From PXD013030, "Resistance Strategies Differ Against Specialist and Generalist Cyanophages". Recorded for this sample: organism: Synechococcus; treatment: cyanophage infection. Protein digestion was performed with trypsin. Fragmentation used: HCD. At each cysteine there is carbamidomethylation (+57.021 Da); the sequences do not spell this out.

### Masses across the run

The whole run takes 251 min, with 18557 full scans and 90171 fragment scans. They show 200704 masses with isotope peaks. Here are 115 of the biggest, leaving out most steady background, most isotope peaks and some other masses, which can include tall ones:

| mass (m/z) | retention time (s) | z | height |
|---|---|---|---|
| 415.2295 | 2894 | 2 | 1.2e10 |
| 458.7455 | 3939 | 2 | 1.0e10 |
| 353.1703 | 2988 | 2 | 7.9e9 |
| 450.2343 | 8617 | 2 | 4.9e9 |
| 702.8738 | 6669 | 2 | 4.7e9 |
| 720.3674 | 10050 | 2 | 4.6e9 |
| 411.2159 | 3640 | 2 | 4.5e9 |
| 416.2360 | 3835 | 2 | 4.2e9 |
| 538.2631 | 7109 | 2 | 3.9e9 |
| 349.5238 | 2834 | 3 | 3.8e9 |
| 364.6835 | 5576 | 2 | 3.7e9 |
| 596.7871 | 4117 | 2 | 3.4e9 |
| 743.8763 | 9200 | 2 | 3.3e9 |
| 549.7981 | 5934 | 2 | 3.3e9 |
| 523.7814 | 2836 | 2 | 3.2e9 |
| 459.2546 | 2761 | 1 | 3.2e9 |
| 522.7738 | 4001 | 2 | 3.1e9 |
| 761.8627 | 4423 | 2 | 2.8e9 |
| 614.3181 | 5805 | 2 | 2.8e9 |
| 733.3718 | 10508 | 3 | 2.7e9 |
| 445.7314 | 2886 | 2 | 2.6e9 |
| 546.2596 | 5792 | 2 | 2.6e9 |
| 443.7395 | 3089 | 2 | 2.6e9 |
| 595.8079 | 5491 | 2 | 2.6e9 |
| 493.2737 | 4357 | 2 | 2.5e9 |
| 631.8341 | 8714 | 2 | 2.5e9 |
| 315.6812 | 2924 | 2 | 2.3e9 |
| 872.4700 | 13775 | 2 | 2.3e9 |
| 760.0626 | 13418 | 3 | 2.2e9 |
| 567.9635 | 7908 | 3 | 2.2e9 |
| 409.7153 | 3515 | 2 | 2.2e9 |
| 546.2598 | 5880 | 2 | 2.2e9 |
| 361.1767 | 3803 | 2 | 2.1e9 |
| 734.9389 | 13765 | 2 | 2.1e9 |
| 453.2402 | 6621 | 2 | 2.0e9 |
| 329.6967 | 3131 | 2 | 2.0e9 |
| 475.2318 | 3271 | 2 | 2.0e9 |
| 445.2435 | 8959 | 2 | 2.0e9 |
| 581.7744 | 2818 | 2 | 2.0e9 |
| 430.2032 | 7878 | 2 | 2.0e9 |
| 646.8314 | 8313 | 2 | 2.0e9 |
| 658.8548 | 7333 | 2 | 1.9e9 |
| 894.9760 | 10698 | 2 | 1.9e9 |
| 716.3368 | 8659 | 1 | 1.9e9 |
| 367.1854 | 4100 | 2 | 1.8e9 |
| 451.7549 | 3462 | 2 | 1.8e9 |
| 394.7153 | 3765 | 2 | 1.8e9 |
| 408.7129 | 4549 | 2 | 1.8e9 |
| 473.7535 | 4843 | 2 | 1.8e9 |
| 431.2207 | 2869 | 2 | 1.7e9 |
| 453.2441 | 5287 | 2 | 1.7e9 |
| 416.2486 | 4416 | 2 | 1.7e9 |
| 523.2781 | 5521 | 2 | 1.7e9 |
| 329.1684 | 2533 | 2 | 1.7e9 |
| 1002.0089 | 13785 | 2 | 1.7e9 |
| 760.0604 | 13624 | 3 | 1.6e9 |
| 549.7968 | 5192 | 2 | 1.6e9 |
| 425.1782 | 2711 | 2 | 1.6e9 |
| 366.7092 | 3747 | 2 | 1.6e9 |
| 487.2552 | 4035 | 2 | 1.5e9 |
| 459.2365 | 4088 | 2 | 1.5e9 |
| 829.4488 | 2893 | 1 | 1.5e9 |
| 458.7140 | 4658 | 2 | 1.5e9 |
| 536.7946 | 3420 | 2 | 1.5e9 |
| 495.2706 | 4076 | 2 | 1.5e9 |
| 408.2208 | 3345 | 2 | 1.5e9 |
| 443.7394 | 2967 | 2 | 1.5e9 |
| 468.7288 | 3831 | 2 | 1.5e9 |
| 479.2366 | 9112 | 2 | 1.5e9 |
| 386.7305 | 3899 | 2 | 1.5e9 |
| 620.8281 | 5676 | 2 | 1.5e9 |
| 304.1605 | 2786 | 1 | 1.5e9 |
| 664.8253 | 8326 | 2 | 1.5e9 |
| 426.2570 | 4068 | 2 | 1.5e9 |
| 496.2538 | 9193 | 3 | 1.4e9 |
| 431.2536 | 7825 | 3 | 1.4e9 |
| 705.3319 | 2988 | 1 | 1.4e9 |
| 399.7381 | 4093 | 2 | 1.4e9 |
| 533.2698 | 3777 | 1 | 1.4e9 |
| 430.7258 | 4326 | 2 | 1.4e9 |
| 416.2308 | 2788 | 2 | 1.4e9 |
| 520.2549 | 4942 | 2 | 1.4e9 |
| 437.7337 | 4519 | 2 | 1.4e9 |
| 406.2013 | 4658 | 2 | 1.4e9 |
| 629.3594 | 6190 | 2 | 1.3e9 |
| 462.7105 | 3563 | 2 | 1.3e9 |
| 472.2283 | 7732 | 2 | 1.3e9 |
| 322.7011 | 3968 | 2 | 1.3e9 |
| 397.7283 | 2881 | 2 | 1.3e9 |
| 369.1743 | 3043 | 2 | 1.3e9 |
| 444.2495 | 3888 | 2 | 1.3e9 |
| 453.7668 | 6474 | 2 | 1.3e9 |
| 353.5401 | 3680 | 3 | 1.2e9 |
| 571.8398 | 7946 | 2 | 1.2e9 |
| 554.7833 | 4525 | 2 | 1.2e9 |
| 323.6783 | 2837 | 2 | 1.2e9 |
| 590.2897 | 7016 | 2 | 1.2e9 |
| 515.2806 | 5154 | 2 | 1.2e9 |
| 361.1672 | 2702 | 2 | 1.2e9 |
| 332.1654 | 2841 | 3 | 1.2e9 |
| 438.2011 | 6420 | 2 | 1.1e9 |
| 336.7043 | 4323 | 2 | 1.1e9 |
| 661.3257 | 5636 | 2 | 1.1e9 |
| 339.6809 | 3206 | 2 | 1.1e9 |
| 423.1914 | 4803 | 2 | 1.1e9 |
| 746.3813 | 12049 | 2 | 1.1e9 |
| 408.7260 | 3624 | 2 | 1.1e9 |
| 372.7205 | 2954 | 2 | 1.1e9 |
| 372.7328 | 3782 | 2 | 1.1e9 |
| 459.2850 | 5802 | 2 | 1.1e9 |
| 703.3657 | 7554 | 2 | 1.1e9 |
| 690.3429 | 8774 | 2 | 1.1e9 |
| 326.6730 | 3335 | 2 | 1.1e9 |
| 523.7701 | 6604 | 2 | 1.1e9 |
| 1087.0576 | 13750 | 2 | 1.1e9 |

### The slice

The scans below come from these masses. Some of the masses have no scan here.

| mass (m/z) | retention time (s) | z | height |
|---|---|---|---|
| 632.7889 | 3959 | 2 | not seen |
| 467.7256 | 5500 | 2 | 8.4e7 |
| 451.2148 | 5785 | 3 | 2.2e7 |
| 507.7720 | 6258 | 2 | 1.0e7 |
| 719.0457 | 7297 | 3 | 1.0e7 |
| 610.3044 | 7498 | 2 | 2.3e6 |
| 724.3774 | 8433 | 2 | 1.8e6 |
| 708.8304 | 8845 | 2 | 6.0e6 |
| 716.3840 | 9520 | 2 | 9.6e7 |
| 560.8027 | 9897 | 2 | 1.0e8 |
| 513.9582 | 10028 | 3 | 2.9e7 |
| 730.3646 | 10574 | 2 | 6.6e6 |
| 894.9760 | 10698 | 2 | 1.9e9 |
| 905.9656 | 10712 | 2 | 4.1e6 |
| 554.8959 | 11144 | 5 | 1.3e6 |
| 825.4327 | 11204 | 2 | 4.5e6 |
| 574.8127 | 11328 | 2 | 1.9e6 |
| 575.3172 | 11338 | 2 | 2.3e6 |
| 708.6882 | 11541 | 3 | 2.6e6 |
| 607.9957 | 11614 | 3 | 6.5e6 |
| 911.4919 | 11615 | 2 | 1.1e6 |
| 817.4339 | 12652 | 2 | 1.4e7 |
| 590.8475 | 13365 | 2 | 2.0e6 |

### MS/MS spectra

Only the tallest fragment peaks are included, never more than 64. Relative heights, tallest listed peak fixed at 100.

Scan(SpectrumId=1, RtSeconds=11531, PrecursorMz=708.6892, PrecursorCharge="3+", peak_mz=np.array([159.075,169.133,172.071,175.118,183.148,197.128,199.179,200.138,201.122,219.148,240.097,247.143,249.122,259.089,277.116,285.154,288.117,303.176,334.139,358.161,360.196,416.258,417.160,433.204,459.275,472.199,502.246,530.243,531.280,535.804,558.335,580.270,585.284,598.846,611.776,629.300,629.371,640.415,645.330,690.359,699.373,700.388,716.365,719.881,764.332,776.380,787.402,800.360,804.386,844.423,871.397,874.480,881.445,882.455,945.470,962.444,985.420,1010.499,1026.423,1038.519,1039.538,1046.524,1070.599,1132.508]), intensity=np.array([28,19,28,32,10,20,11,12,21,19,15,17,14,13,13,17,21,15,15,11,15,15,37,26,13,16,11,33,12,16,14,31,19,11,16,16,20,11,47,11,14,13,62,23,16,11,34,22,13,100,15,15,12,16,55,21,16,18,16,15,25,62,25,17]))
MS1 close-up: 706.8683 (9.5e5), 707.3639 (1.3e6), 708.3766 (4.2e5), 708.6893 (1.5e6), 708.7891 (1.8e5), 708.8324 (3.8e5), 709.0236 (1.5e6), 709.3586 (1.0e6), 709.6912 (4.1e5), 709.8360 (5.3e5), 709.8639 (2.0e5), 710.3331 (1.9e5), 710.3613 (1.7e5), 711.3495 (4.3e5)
Suggested sequence: SAEEIVFGKVTTGASN[Deamidated]DLQR at M+1 (90%)
Annotation: [(159.08, "b2"), (175.12, "y1"), (288.12, "b3"), (303.18, "y2"), (416.26, "y3"), (417.16, "b4"), (502.25, "a5"), (530.24, "b5"), (531.28, "y4"), (776.38, "b7"), (804.39, "y7"), (962.44, "y9")]

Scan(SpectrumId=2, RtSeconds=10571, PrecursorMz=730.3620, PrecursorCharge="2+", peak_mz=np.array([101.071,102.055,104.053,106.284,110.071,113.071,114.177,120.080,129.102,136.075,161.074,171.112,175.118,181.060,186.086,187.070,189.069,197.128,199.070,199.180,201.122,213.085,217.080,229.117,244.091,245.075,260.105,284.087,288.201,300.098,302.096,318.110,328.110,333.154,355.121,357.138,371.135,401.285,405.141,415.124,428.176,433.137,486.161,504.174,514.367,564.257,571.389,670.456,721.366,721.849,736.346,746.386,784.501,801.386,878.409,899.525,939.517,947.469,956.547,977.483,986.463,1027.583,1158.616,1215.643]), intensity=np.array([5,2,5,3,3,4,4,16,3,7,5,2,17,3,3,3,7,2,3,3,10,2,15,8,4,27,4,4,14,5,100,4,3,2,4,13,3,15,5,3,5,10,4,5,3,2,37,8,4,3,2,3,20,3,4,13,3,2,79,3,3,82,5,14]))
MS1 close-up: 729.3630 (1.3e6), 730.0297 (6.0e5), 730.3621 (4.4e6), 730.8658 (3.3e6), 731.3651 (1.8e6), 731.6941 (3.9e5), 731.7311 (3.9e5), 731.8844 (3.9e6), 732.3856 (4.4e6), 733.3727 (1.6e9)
Suggested sequence: DEGMAGDNVGLLLR (99%)
Annotation: [(102.06, "immonium E"), (104.05, "immonium M"), (161.07, "GM-CO internal"), (171.11, "GL internal"), (175.12, "y1"), (187.07, "EG internal"), (189.07, "GM internal"), (217.08, "a2"), (244.09, "AGD internal"), (245.08, "b2"), (260.11, "GMA internal"), (284.09, "b3-H2O"), (288.20, "y2"), (300.10, "EGM-H2O internal"), (302.10, "b3"), (318.11, "EGM internal"), (401.29, "y3"), (405.14, "a4"), (415.12, "b4-H2O"), (433.14, "b4"), (486.16, "b5-H2O"), (504.17, "b5"), (514.37, "y4"), (571.39, "y5"), (670.46, "y6"), (721.85, "p-NH3 2+"), (784.50, "y7"), (899.53, "y8"), (939.52, "y9-NH3"), (956.55, "y9"), (1027.58, "y10"), (1158.62, "y11"), (1215.64, "y12")]

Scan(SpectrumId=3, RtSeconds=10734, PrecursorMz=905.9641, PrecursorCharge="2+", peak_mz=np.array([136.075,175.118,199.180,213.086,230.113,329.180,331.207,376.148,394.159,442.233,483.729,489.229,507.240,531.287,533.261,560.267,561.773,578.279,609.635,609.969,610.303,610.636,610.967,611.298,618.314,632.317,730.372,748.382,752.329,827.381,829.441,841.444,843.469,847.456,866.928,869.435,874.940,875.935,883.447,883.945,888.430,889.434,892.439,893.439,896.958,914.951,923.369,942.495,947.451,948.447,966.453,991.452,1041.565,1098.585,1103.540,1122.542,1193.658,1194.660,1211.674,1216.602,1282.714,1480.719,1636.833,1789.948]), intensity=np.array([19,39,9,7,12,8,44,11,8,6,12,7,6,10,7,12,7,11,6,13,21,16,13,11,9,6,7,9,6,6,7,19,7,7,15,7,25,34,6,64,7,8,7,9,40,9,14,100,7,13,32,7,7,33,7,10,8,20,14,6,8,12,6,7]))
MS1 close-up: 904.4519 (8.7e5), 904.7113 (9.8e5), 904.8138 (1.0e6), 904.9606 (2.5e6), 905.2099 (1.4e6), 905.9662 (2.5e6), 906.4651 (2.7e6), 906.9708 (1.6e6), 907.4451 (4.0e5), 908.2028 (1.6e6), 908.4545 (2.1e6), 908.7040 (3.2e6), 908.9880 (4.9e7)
Suggested sequence: no confident match

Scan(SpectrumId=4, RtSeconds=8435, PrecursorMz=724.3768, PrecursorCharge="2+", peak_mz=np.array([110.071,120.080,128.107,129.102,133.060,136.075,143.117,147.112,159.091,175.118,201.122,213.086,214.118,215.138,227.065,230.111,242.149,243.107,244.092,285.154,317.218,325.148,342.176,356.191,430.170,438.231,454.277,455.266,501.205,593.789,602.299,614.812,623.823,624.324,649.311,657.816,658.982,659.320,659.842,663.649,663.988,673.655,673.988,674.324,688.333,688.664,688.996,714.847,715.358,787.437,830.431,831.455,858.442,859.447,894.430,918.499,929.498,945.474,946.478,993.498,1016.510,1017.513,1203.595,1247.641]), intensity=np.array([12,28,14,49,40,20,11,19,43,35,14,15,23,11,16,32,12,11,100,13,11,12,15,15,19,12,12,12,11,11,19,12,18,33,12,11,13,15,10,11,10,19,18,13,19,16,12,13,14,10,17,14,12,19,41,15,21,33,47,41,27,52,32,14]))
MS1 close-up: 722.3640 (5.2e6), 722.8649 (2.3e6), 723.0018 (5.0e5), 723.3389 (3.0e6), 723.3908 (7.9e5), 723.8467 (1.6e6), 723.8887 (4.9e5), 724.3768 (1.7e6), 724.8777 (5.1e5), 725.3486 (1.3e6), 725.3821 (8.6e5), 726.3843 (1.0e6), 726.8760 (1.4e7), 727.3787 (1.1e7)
Suggested sequence: VNAGIVGM[Oxidation]TVSEVR (99%)
Annotation: [(175.12, "y1"), (214.12, "b2"), (285.15, "b3"), (325.15, "b4-NH3"), (342.18, "b4"), (438.23, "b5-NH3"), (830.43, "y8-CH4SO"), (894.43, "y8"), (929.50, "y9-CH4SO"), (993.50, "y9")]

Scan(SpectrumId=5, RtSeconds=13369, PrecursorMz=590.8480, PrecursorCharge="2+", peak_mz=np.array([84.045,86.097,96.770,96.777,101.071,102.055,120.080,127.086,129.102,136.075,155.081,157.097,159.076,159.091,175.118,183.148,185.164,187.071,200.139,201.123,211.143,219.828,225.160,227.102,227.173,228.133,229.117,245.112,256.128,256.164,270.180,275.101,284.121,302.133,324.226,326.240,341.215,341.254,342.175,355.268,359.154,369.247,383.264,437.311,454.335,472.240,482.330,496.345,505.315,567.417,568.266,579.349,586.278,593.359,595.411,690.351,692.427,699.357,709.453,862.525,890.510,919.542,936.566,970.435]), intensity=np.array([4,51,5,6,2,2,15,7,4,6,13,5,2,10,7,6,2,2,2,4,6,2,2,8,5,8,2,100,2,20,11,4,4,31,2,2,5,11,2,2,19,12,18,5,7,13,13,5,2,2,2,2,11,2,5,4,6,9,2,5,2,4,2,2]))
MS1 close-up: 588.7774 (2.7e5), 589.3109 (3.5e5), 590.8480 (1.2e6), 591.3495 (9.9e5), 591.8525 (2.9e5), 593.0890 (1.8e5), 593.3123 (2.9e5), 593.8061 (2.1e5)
Suggested sequence: VGVLLLNLGGPE (99%)
Annotation: [(84.05, "immonium E-H2O"), (86.10, "immonium L/I"), (102.06, "immonium E"), (127.09, "GP-CO internal"), (129.10, "a2"), (155.08, "GP internal"), (157.10, "b2"), (200.14, "LN-CO internal"), (227.10, "y2-H2O"), (227.17, "LL internal"), (228.13, "LN internal"), (245.11, "y2"), (256.16, "b3"), (270.18, "GVL internal"), (284.12, "y3-H2O"), (302.13, "y3"), (326.24, "VLL internal"), (341.22, "LLN internal"), (341.25, "a4"), (342.18, "NLGG internal"), (359.15, "y4"), (369.25, "b4"), (383.26, "GVLL internal"), (454.34, "a5"), (472.24, "y5"), (482.33, "b5"), (567.42, "a6"), (568.27, "y6-H2O"), (586.28, "y6"), (595.41, "b6"), (692.43, "b7-NH3"), (699.36, "y7"), (709.45, "b7"), (862.53, "b9-NH3")]

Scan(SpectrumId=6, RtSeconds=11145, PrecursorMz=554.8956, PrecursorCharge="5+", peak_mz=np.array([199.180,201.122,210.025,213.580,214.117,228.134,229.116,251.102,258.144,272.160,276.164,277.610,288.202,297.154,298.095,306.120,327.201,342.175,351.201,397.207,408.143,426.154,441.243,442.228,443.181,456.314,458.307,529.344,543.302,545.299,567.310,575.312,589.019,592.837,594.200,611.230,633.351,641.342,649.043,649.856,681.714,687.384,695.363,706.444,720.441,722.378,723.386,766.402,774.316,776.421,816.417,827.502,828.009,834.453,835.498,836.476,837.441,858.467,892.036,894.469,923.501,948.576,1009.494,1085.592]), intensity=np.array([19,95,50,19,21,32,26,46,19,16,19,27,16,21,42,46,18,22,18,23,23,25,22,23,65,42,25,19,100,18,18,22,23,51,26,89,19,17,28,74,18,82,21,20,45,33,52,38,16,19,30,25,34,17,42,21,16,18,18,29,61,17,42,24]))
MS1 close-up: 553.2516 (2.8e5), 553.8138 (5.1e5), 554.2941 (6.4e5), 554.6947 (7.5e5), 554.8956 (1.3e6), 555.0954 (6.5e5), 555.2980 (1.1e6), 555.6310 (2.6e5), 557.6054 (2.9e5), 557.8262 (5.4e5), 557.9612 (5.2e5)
Suggested sequence: HCQQGVDYQTIHAGLLIEHLPLVK at M+1 (90%)
Annotation: [(213.58, "b3 2+"), (277.61, "b4 2+"), (298.10, "b2"), (306.12, "b5 2+"), (408.14, "b3-H2O"), (426.15, "b3"), (456.31, "y4"), (594.20, "b5-NH3"), (611.23, "b5"), (649.04, "y17 3+"), (687.38, "y18 3+"), (720.44, "y13 2+"), (827.50, "y15 2+"), (828.01, "y15 2+ 13C"), (835.50, "y7"), (948.58, "y8")]

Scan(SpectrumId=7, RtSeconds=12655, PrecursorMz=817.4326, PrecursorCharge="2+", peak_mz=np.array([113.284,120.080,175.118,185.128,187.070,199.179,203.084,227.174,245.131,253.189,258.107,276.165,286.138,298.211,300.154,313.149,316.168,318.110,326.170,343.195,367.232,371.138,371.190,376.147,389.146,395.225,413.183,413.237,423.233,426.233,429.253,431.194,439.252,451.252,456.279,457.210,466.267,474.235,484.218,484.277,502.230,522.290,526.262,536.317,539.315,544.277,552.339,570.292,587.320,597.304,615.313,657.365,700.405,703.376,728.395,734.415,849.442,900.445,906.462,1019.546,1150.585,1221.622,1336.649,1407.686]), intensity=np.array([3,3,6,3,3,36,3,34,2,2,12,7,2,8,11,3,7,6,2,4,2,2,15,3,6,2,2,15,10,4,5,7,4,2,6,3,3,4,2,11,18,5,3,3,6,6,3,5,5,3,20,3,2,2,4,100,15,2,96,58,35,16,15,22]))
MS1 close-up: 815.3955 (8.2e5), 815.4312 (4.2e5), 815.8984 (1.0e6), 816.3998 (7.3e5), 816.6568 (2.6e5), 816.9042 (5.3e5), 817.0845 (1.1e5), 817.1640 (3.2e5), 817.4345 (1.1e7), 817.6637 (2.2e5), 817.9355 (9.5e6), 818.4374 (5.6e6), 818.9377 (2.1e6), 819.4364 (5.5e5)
Suggested sequence: LLADAMLGDPTLFTR (99%)
Annotation: [(120.08, "immonium F"), (175.12, "y1"), (185.13, "LA internal"), (187.07, "AD internal"), (199.18, "a2"), (203.08, "AM internal"), (227.17, "b2"), (245.13, "ML internal"), (258.11, "ADA internal"), (276.17, "y2"), (286.14, "LGD internal"), (298.21, "b3"), (300.15, "LAD internal"), (316.17, "AML internal"), (318.11, "DAM internal"), (371.19, "LADA internal"), (389.15, "ADAM internal"), (395.23, "b4-H2O"), (413.24, "b4"), (423.23, "y3"), (431.19, "DAML internal"), (456.28, "a5"), (466.27, "b5-H2O"), (484.28, "b5"), (536.32, "y4"), (587.32, "a6"), (597.30, "b6-H2O"), (615.31, "b6"), (700.41, "a7"), (728.40, "b7"), (734.42, "y6"), (849.44, "y7"), (900.45, "b9"), (906.46, "y8"), (1019.55, "y9"), (1150.59, "y10"), (1221.62, "y11"), (1336.65, "y12"), (1407.69, "y13")]

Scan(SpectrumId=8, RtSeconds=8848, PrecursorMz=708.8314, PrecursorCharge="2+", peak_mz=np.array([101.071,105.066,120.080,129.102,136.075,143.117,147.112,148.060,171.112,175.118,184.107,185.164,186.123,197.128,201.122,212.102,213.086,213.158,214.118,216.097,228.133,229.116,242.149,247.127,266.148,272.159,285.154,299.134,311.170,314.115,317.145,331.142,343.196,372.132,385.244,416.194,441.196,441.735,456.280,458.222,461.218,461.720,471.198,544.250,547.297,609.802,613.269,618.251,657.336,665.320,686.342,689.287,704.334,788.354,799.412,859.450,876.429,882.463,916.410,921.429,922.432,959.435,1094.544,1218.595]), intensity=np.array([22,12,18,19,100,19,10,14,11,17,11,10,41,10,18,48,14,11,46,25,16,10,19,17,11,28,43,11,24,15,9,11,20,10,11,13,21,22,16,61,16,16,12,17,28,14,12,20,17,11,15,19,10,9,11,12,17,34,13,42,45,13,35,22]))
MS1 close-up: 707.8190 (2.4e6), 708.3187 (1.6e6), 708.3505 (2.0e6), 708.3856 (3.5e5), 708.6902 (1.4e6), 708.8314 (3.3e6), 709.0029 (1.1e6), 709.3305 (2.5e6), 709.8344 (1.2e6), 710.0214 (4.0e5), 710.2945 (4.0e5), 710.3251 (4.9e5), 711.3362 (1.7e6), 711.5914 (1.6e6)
Suggested sequence: NVAMQIAACPNVE (99%)
Annotation: [(101.07, "immonium Q"), (148.06, "y1"), (186.12, "a2"), (214.12, "b2"), (229.12, "y2-H2O"), (247.13, "y2"), (285.15, "b3"), (311.17, "PNV internal"), (331.14, "AMQ internal"), (372.13, "CPN internal"), (416.19, "b4"), (441.20, "y4-NH3"), (458.22, "y4"), (471.20, "CPNV internal"), (544.25, "b5"), (618.25, "y5"), (657.34, "b6"), (689.29, "y6"), (799.41, "b8"), (959.44, "b9")]

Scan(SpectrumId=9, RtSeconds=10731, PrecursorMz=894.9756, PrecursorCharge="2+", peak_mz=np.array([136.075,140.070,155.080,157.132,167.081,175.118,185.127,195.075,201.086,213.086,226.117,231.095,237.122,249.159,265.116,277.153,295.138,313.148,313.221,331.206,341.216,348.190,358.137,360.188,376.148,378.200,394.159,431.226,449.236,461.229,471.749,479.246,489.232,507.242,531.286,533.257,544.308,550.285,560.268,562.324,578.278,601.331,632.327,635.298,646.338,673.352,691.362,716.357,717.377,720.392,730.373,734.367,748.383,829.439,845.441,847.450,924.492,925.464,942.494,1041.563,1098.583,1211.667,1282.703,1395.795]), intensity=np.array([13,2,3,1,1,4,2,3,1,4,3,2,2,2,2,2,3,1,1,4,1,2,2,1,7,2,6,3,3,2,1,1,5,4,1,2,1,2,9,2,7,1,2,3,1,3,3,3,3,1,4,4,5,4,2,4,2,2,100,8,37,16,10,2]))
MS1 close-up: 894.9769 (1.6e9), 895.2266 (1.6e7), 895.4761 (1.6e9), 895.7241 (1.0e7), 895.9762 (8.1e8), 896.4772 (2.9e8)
Suggested sequence: ETYLALGVPGASVAEGVR (99%)
Annotation: [(136.08, "immonium Y"), (155.08, "PG internal"), (157.13, "LA-CO internal"), (175.12, "y1"), (185.13, "LA internal"), (201.09, "AE internal"), (213.09, "b2-H2O"), (226.12, "PGA internal"), (231.10, "b2"), (237.12, "TY-CO internal"), (249.16, "YL-CO internal"), (265.12, "TY internal"), (277.15, "YL internal"), (313.15, "PGAS internal"), (331.21, "y3"), (341.22, "ALGV internal"), (348.19, "YLA internal"), (360.19, "TYL-H2O internal"), (376.15, "b3-H2O"), (378.20, "TYL internal"), (394.16, "b3"), (449.24, "TYLA internal"), (471.75, "y10 2+"), (479.25, "a4"), (489.23, "b4-H2O"), (507.24, "b4"), (531.29, "y5"), (550.29, "a5"), (560.27, "b5-H2O"), (578.28, "b5"), (673.35, "b6-H2O"), (691.36, "b6"), (720.39, "a7"), (730.37, "b7-H2O"), (748.38, "b7"), (829.44, "b8-H2O"), (845.44, "y9"), (847.45, "b8"), (924.49, "y10-H2O"), (925.46, "y10-NH3"), (942.49, "y10"), (1041.56, "y11"), (1098.58, "y12"), (1211.67, "y13"), (1282.70, "y14"), (1395.80, "y15")]

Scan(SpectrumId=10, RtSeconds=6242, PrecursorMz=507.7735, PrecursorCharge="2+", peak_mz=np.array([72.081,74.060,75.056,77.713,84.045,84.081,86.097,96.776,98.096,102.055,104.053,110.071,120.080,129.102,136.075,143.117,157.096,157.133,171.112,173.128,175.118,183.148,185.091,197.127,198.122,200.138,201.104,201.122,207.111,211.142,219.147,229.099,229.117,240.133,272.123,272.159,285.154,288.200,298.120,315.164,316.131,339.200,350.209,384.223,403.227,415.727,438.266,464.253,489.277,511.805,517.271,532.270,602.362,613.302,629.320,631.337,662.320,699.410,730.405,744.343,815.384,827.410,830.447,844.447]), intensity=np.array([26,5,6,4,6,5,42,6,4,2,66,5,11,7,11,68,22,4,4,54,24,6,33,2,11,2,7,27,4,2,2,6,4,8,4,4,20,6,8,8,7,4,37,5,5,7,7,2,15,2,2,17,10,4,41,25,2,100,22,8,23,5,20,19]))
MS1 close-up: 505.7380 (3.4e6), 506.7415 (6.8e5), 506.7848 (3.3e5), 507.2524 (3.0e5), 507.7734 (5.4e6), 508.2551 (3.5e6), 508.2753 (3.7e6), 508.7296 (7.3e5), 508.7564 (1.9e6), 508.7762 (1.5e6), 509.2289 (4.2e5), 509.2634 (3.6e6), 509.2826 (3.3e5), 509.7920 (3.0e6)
Suggested sequence: SPMPISVQR (99%)
Annotation: [(72.08, "immonium V"), (84.05, "immonium Q-NH3"), (86.10, "immonium L/I"), (104.05, "immonium M"), (157.10, "a2"), (173.13, "IS-CO internal"), (175.12, "y1"), (183.15, "PI-CO internal"), (185.09, "b2"), (201.10, "PM-CO internal"), (201.12, "IS internal"), (211.14, "PI internal"), (229.10, "PM internal"), (298.12, "b3-H2O"), (315.16, "SVQ internal"), (316.13, "b3"), (350.21, "y6 2+"), (415.73, "y7 2+"), (464.25, "y8 2+"), (489.28, "y4"), (602.36, "y5"), (613.30, "b6"), (699.41, "y6"), (830.45, "y7")]

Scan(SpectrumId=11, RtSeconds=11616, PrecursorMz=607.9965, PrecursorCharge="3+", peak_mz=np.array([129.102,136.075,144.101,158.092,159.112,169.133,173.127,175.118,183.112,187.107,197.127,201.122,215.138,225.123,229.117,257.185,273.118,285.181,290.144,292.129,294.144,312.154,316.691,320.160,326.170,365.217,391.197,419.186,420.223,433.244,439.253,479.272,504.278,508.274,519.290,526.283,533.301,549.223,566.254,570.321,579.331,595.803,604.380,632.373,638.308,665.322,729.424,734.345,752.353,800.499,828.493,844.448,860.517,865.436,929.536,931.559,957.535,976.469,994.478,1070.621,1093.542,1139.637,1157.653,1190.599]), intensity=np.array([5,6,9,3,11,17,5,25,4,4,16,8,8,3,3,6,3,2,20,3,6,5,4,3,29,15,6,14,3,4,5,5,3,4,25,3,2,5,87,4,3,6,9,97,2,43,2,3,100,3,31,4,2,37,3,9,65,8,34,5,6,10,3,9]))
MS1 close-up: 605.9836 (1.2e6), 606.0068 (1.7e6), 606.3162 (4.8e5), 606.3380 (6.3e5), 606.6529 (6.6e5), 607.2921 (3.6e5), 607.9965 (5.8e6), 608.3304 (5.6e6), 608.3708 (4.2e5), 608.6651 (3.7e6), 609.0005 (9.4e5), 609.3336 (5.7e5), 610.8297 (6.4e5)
Suggested sequence: KAGYVIPVEISVFEDR (99%)
Annotation: [(136.08, "immonium Y"), (158.09, "y1-NH3"), (159.11, "SV-CO internal"), (169.13, "PV-CO internal"), (173.13, "IS-CO internal"), (175.12, "y1"), (183.11, "b2-NH3"), (187.11, "SV internal"), (197.13, "PV internal"), (201.12, "IS internal"), (229.12, "VE internal"), (273.12, "y2-NH3"), (290.14, "y2"), (292.13, "AGY internal"), (316.69, "b6 2+"), (320.16, "GYV internal"), (326.17, "PVE internal"), (365.22, "b7 2+"), (391.20, "AGYV internal"), (419.19, "y3"), (420.22, "b4"), (433.24, "GYVI internal"), (439.25, "IPVE internal"), (479.27, "b9 2+"), (519.29, "b5"), (526.28, "PVEIS internal"), (549.22, "y4-NH3"), (566.25, "y4"), (570.32, "b11-H2O 2+"), (579.33, "b11 2+"), (595.80, "y10 2+"), (604.38, "a6"), (632.37, "b6"), (665.32, "y5"), (729.42, "b7"), (734.35, "y6-H2O"), (752.35, "y6"), (800.50, "a8"), (828.49, "b8"), (865.44, "y7"), (929.54, "a9"), (957.54, "b9"), (976.47, "y8-H2O"), (994.48, "y8"), (1070.62, "b10"), (1093.54, "y9"), (1139.64, "b11-H2O"), (1157.65, "b11"), (1190.60, "y10")]

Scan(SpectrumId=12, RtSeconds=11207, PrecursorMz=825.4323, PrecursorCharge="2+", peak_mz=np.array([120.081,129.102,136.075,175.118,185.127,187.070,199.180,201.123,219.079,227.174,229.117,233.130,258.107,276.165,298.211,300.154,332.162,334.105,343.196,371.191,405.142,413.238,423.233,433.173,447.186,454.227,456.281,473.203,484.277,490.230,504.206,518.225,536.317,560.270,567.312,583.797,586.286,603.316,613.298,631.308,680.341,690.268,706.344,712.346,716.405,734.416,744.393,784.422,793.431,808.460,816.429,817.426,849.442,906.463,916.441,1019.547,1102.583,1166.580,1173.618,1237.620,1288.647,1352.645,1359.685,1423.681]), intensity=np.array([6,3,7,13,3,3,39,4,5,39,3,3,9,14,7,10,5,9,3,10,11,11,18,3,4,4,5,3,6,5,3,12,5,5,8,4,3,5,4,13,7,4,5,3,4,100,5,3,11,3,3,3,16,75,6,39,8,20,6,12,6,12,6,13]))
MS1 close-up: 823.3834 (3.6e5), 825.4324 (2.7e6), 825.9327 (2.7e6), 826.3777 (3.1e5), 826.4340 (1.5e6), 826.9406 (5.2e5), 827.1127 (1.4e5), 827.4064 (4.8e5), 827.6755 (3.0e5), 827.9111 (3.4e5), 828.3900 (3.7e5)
Compared with scan 7, the neutral mass is about 16.00 Da heavier. Recurring here: scan 7's y1, y2, y3, y4, y6, y7, y8 and y9. Moved by the same mass: scan 7's b6 to 631.31, b7 to 744.39, b9 to 916.44, y10 to 1166.58, y11 to 1237.62.
Suggested sequence: LLADAM[Oxidation]LGDPTLFTR (99%)
Annotation: [(120.08, "immonium F"), (175.12, "y1"), (185.13, "LA internal"), (187.07, "AD internal"), (199.18, "a2"), (219.08, "AM[Oxidation] internal"), (227.17, "b2"), (258.11, "ADA internal"), (276.17, "y2"), (298.21, "b3"), (300.15, "LAD internal"), (332.16, "AM[Oxidation]L internal"), (334.11, "DAM[Oxidation] internal"), (371.19, "LADA internal"), (405.14, "ADAM[Oxidation] internal"), (413.24, "b4"), (423.23, "y3"), (433.17, "M[Oxidation]LGD internal"), (447.19, "DAM[Oxidation]L internal"), (456.28, "a5"), (484.28, "b5"), (536.32, "y4"), (567.31, "b6-CH4SO"), (583.80, "y10 2+"), (603.32, "a6"), (613.30, "b6-H2O"), (631.31, "b6"), (680.34, "y13-CH4SO 2+"), (712.35, "y13 2+"), (716.41, "y6-H2O"), (734.42, "y6"), (744.39, "b7"), (793.43, "p-CH4SO 2+"), (816.43, "p-H2O 2+"), (849.44, "y7"), (906.46, "y8"), (916.44, "b9"), (1019.55, "y9"), (1102.58, "y10-CH4SO"), (1166.58, "y10"), (1173.62, "y11-CH4SO"), (1237.62, "y11"), (1288.65, "y12-CH4SO"), (1352.65, "y12"), (1359.69, "y13-CH4SO"), (1423.68, "y13")]

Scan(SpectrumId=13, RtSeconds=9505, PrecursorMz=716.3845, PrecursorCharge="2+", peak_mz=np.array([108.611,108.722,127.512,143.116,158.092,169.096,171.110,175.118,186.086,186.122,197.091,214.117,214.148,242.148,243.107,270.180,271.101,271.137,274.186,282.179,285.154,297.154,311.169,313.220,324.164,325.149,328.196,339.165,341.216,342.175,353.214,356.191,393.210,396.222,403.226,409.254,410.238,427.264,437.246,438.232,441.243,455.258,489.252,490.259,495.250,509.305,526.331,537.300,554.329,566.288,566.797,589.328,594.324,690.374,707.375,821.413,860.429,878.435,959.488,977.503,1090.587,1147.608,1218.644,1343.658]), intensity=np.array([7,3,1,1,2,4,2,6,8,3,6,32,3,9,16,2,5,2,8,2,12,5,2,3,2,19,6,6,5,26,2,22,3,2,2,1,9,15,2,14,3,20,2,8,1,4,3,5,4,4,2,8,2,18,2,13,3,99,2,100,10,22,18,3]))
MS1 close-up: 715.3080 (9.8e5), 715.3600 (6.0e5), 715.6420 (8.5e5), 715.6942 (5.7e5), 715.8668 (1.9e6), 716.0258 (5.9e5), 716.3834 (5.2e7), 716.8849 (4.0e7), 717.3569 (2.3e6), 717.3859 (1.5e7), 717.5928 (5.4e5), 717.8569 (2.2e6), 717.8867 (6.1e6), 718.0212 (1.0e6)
Compared with scan 4, this peptide measures about 15.98 Da lighter. Shared peaks include that scan's b2, b3, b4 and y1. Shifted by that mass: scan 4's y8 to 878.44, y9 to 977.50.
Suggested sequence: VNAGIVGMTVSEVR (95%)
Annotation: [(143.12, "GI-CO internal"), (158.09, "y1-NH3"), (171.11, "GI internal"), (175.12, "y1"), (186.09, "NA internal"), (186.12, "a2"), (197.09, "b2-NH3"), (214.12, "b2"), (242.15, "AGI internal"), (243.11, "NAG internal"), (270.18, "GIV internal"), (274.19, "y2"), (285.15, "b3"), (324.16, "b4-H2O"), (325.15, "b4-NH3"), (341.22, "AGIV internal"), (342.18, "b4"), (356.19, "NAGI internal"), (403.23, "y3"), (427.26, "a5"), (437.25, "b5-H2O"), (438.23, "b5-NH3"), (455.26, "b5"), (489.25, "y9 2+"), (490.26, "y4"), (526.33, "a6"), (537.30, "b6-NH3"), (554.33, "b6"), (589.33, "y5"), (594.32, "b7-NH3"), (690.37, "y6"), (707.38, "p-H2O 2+"), (821.41, "y7"), (860.43, "y8-H2O"), (878.44, "y8"), (959.49, "y9-H2O"), (977.50, "y9"), (1090.59, "y10"), (1147.61, "y11"), (1218.64, "y12")]

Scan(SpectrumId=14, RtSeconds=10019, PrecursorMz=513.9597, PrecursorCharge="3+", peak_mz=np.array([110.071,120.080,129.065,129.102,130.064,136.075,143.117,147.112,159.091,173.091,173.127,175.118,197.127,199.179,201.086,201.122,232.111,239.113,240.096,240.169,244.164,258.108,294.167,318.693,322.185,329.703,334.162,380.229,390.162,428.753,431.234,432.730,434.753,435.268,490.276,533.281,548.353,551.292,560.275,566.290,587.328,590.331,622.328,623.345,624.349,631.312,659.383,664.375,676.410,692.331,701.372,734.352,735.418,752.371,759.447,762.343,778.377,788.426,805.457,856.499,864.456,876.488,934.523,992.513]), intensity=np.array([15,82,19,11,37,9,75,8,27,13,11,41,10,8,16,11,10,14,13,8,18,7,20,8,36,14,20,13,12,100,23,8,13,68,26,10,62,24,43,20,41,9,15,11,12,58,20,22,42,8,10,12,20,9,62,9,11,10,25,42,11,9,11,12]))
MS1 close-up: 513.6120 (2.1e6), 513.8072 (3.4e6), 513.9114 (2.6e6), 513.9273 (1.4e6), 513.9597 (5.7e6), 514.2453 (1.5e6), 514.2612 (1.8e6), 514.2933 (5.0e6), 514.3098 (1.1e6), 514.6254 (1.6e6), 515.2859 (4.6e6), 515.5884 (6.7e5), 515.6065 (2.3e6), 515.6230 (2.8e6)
Suggested sequence: IQHTALAEKLLM[Oxidation]R (75%)
Annotation: [(110.07, "immonium H"), (175.12, "y1"), (432.73, "b8 2+"), (533.28, "b5-H2O"), (551.29, "b5"), (659.38, "y5-NH3"), (664.38, "b6"), (676.41, "y5"), (735.42, "b7"), (788.43, "y6-NH3"), (805.46, "y6"), (864.46, "b8"), (876.49, "y7")]

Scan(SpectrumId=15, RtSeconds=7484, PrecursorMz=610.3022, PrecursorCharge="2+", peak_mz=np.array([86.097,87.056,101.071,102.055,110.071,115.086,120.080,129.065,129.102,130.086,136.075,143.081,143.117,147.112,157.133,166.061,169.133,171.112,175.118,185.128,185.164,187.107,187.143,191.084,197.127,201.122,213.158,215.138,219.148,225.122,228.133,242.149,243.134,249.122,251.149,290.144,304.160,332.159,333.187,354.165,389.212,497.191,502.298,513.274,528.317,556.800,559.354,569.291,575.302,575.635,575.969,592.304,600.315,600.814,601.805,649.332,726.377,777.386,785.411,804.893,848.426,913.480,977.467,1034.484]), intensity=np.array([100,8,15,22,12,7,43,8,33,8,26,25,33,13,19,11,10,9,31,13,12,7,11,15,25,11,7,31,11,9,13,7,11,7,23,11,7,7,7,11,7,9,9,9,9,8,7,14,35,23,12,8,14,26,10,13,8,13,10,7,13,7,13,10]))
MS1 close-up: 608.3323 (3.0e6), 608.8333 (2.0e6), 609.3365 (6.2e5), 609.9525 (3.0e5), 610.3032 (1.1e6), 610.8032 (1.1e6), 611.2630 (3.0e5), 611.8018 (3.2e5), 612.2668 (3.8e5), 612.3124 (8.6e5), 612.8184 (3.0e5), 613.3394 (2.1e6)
Suggested sequence: ELEAQM[Oxidation]LVDR (99%)
Annotation: [(86.10, "immonium L/I"), (101.07, "immonium Q"), (102.06, "a1"), (175.12, "y1"), (215.14, "a2"), (225.12, "b2-H2O"), (243.13, "b2"), (290.14, "y2"), (354.17, "b3-H2O"), (389.21, "y3"), (502.30, "y4"), (649.33, "y5"), (777.39, "y6"), (848.43, "y7"), (977.47, "y8")]

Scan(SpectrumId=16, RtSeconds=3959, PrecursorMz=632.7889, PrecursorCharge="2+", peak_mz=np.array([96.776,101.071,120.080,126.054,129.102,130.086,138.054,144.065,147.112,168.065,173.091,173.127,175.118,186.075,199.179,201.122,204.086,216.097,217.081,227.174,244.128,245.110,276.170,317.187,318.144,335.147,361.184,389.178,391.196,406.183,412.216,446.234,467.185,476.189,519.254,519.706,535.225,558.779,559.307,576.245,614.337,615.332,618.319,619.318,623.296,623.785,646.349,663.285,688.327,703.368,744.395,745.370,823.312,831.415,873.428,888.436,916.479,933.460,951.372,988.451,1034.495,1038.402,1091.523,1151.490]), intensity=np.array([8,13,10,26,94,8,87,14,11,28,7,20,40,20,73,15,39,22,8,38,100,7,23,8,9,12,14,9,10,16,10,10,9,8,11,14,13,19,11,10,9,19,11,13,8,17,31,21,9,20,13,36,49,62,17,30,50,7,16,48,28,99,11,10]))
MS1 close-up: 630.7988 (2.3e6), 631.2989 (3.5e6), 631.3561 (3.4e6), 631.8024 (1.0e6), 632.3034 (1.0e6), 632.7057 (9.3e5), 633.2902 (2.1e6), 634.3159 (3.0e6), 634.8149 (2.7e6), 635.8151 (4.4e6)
Suggested sequence: ILSQCQEACR (99%)
Annotation: [(101.07, "immonium Q"), (175.12, "y1"), (199.18, "a2"), (227.17, "b2"), (335.15, "y2"), (406.18, "y3"), (467.19, "y7-H2O 2+"), (476.19, "y7 2+"), (519.71, "y8 2+"), (535.23, "y4"), (576.25, "y9 2+"), (623.79, "p-H2O 2+"), (663.29, "y5"), (823.31, "y6"), (951.37, "y7"), (1038.40, "y8"), (1151.49, "y9")]

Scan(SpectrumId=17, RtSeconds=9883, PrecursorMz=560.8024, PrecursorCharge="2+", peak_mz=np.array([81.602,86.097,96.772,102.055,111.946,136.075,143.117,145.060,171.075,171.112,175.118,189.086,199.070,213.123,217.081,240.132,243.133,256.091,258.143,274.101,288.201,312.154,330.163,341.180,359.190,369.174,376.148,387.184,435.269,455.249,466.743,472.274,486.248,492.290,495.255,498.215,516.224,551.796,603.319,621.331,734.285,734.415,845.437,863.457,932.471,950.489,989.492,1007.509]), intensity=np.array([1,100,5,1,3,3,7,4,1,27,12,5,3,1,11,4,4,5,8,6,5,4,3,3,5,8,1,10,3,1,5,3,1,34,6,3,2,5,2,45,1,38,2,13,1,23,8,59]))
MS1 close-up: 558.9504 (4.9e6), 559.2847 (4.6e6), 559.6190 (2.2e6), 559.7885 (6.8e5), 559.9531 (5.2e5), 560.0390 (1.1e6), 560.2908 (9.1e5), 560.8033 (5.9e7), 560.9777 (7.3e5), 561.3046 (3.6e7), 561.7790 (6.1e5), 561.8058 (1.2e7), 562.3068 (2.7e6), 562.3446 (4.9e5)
Suggested sequence: IGTDLEGFIR (99%)
Annotation: [(86.10, "immonium L/I"), (102.06, "immonium E"), (143.12, "a2"), (171.11, "b2"), (175.12, "y1"), (189.09, "TD-CO internal"), (199.07, "TD-H2O internal"), (217.08, "TD internal"), (243.13, "LE internal"), (256.09, "GTD-H2O internal"), (274.10, "GTD internal"), (288.20, "y2"), (312.15, "TDL-H2O internal"), (330.16, "TDL internal"), (359.19, "a4"), (369.17, "b4-H2O"), (387.18, "b4"), (435.27, "y3"), (466.74, "y8-H2O 2+"), (492.29, "y4"), (495.26, "y9-H2O 2+"), (551.80, "p-H2O 2+"), (603.32, "y5-H2O"), (621.33, "y5"), (734.42, "y6"), (932.47, "y8-H2O"), (950.49, "y8"), (989.49, "y9-H2O"), (1007.51, "y9")]

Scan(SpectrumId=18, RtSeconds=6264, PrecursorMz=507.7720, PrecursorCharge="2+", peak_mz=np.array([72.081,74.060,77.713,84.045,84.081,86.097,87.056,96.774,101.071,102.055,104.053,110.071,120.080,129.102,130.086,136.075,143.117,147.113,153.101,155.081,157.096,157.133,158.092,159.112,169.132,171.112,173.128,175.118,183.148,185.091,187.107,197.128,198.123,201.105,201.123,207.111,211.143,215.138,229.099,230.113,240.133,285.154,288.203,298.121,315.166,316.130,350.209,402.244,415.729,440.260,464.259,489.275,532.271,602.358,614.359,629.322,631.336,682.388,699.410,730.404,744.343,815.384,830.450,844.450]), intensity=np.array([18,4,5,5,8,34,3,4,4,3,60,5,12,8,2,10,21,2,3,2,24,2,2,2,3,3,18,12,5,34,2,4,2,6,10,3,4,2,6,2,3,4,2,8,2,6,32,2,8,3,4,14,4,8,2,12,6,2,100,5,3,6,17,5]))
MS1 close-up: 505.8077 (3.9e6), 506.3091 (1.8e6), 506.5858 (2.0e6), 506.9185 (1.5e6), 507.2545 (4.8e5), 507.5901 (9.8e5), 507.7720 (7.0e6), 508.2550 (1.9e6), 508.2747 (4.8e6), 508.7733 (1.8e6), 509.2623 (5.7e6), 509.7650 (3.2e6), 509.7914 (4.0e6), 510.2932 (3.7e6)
The same precursor as scan 10 and at about the same time. Shared peaks include scan 10's y1, y4, y5, y6, y6 2+, y7, y7 2+ and y8 2+.
Suggested sequence: SPMPISVQR (99%)
Annotation: [(72.08, "immonium V"), (84.05, "immonium Q-NH3"), (86.10, "immonium L/I"), (101.07, "immonium Q"), (104.05, "immonium M"), (157.10, "a2"), (158.09, "y1-NH3"), (159.11, "SV-CO internal"), (173.13, "IS-CO internal"), (175.12, "y1"), (183.15, "PI-CO internal"), (185.09, "b2"), (187.11, "SV internal"), (201.11, "PM-CO internal"), (201.12, "IS internal"), (211.14, "PI internal"), (229.10, "PM internal"), (298.12, "b3-H2O"), (315.17, "SVQ internal"), (316.13, "b3"), (350.21, "y6 2+"), (402.24, "y3"), (415.73, "y7 2+"), (464.26, "y8 2+"), (489.28, "y4"), (602.36, "y5"), (682.39, "y6-NH3"), (699.41, "y6"), (830.45, "y7")]

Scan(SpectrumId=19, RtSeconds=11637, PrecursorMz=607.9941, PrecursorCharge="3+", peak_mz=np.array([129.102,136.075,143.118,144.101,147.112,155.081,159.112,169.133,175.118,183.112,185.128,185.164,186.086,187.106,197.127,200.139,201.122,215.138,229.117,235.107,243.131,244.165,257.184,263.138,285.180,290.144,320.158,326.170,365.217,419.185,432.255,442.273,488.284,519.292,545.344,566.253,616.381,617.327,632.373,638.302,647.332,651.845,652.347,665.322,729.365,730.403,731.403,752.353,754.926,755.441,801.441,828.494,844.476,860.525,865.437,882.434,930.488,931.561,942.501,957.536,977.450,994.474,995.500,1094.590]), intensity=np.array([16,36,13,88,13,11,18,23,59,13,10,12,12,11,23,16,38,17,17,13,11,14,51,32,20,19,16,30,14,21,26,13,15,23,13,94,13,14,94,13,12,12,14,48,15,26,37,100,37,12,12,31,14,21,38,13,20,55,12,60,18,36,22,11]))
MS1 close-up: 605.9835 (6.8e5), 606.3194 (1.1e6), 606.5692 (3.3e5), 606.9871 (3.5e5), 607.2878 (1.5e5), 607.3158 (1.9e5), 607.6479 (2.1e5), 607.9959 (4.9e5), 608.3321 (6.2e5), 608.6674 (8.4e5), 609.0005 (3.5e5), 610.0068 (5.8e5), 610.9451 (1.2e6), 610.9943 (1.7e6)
The same precursor as scan 11 and at about the same time. Recurring here: that scan's y1, y2, y3, y4, y5, y6, y7 and y8.
Suggested sequence: KAGYVIPVEISVFEDR (99%)
Annotation: [(136.08, "immonium Y"), (159.11, "SV-CO internal"), (169.13, "PV-CO internal"), (175.12, "y1"), (183.11, "b2-NH3"), (187.11, "SV internal"), (197.13, "PV internal"), (200.14, "b2"), (201.12, "IS internal"), (215.14, "EI-CO internal"), (229.12, "VE internal"), (243.13, "EI internal"), (263.14, "YV internal"), (290.14, "y2"), (320.16, "GYV internal"), (326.17, "PVE internal"), (365.22, "b7 2+"), (419.19, "y3"), (519.29, "b5"), (566.25, "y4"), (632.37, "b6"), (652.35, "y11 2+"), (665.32, "y5"), (752.35, "y6"), (828.49, "b8"), (865.44, "y7"), (957.54, "b9"), (977.45, "y8-NH3"), (994.47, "y8")]

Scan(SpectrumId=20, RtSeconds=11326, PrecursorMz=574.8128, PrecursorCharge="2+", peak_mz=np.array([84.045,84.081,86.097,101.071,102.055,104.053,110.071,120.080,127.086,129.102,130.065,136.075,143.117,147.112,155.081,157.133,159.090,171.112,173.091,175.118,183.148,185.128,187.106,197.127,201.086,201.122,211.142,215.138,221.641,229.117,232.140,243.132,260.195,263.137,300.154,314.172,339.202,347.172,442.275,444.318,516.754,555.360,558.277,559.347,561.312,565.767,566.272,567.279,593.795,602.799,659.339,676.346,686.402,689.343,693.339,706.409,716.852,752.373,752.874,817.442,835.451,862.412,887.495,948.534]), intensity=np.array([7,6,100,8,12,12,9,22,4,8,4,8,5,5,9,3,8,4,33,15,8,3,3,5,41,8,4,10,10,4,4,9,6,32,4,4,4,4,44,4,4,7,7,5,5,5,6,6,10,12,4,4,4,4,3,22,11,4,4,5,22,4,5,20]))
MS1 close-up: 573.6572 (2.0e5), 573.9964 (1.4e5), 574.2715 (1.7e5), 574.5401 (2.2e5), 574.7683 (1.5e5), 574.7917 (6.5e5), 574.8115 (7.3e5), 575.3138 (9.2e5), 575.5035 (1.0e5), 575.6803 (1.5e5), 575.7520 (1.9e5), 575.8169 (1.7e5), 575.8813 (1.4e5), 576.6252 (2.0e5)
Suggested sequence: AEIEFDALLK (98%)
Annotation: [(84.05, "immonium E-H2O"), (84.08, "immonium K-NH3"), (86.10, "immonium L/I"), (102.06, "immonium E"), (120.08, "immonium F"), (129.10, "y1-H2O"), (147.11, "y1"), (157.13, "AL-CO internal"), (173.09, "a2"), (185.13, "AL internal"), (201.09, "b2"), (215.14, "EI-CO internal"), (243.13, "EI internal"), (260.20, "y2"), (300.15, "DAL internal"), (314.17, "b3"), (444.32, "y4"), (559.35, "y5"), (706.41, "y6"), (817.44, "y7-H2O"), (835.45, "y7"), (948.53, "y8")]

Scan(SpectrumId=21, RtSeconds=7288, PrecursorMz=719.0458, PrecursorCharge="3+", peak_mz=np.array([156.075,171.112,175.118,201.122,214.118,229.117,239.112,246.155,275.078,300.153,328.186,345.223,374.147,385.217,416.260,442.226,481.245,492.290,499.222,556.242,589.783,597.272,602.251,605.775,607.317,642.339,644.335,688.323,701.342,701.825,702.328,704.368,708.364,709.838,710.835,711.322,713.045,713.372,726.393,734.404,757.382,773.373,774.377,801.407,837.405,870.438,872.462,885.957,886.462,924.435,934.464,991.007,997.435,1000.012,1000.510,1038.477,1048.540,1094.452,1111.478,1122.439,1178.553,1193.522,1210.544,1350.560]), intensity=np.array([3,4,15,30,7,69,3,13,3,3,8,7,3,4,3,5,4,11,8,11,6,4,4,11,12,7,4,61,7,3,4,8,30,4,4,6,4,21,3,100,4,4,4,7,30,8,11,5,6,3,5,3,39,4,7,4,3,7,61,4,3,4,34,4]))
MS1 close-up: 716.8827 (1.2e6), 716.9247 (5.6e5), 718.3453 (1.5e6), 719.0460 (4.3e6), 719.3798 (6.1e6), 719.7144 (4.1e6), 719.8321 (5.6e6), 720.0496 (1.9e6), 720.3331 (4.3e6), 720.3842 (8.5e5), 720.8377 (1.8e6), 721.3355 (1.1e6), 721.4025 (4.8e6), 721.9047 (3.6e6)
Suggested sequence: none found

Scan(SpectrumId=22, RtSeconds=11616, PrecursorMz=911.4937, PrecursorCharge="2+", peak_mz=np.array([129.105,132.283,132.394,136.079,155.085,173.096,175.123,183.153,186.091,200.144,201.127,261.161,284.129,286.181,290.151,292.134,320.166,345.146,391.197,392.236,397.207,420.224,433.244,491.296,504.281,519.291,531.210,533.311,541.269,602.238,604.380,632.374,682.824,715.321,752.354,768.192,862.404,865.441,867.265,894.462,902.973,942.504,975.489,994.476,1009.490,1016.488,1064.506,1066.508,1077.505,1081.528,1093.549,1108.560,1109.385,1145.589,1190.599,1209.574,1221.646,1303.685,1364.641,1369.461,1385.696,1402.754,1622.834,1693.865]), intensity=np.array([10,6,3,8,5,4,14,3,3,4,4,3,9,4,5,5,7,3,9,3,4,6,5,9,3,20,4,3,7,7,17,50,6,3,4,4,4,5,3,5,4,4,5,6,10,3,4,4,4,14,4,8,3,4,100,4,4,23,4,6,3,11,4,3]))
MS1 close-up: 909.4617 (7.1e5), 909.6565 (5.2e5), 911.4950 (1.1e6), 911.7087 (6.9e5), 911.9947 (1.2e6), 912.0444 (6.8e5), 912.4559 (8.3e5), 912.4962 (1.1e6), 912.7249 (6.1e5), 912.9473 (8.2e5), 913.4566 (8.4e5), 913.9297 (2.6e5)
Same neutral mass as scan 11, in a different charge state and at about the same time. The peaks in common include scan 11's b4, b5, b6, y6, y7, y8, y9 and y10.
Suggested sequence: KAGYVIPVEISVFEDR (99%)
Annotation: [(391.20, "AGYV internal"), (420.22, "b4"), (433.24, "GYVI internal"), (491.30, "a5"), (519.29, "b5"), (604.38, "a6"), (632.37, "b6"), (752.35, "y6"), (865.44, "y7"), (902.97, "p-NH3 2+"), (994.48, "y8"), (1093.55, "y9"), (1190.60, "y10"), (1303.69, "y11"), (1402.75, "y12"), (1622.83, "y14"), (1693.87, "y15")]

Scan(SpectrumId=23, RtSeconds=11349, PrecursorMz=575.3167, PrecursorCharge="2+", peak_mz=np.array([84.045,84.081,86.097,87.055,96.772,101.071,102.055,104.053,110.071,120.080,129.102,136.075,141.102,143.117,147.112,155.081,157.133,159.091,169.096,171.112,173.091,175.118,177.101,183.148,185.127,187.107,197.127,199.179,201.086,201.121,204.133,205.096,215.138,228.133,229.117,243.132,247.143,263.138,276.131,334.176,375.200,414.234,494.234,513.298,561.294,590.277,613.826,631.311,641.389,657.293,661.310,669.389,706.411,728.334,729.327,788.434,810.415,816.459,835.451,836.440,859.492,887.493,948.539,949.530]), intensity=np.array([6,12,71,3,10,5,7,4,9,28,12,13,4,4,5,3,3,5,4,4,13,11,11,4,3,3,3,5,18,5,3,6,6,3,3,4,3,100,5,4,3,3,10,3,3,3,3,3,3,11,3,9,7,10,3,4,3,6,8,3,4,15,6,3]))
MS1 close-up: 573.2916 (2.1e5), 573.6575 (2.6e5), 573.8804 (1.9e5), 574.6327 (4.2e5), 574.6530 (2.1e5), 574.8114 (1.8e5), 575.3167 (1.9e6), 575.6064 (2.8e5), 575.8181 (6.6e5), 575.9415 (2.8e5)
Suggested sequence: AEIEFDALLK at M+1 (65%)
Annotation: [(84.05, "immonium E-H2O"), (84.08, "immonium K-NH3"), (86.10, "immonium L/I"), (102.06, "immonium E"), (120.08, "immonium F"), (129.10, "y1-H2O"), (147.11, "y1"), (173.09, "a2"), (201.09, "b2"), (590.28, "b5"), (706.41, "y6"), (835.45, "y7"), (948.54, "y8")]

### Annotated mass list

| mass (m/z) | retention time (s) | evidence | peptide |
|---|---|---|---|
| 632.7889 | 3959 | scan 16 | ILSQCQEACR |
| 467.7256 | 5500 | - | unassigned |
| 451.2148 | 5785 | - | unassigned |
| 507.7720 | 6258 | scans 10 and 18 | SPMPISVQR |
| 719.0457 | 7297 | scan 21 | unassigned |
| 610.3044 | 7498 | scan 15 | ELEAQM[Oxidation]LVDR |
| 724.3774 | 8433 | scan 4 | VNAGIVGM[Oxidation]TVSEVR |
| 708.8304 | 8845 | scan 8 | NVAMQIAACPNVE |
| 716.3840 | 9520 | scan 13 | VNAGIVGMTVSEVR |
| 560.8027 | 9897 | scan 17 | IGTDLEGFIR |
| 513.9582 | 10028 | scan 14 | IQHTALAEKLLM[Oxidation]R (uncertain) |
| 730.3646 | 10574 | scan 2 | DEGMAGDNVGLLLR |
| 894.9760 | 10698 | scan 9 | ETYLALGVPGASVAEGVR |
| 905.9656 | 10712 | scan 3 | unassigned |
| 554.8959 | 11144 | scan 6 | HCQQGVDYQTIHAGLLIEHLPLVK at M+1 |
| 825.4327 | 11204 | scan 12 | LLADAM[Oxidation]LGDPTLFTR |
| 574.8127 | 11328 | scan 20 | AEIEFDALLK |
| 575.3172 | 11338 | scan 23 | AEIEFDALLK at M+1 (uncertain) |
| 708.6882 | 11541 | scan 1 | SAEEIVFGKVTTGASN[Deamidated]DLQR at M+1 |
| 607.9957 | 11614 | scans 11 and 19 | KAGYVIPVEISVFEDR |
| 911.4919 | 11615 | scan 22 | KAGYVIPVEISVFEDR |
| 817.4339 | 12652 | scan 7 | LLADAMLGDPTLFTR |
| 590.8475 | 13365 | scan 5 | VGVLLLNLGGPE |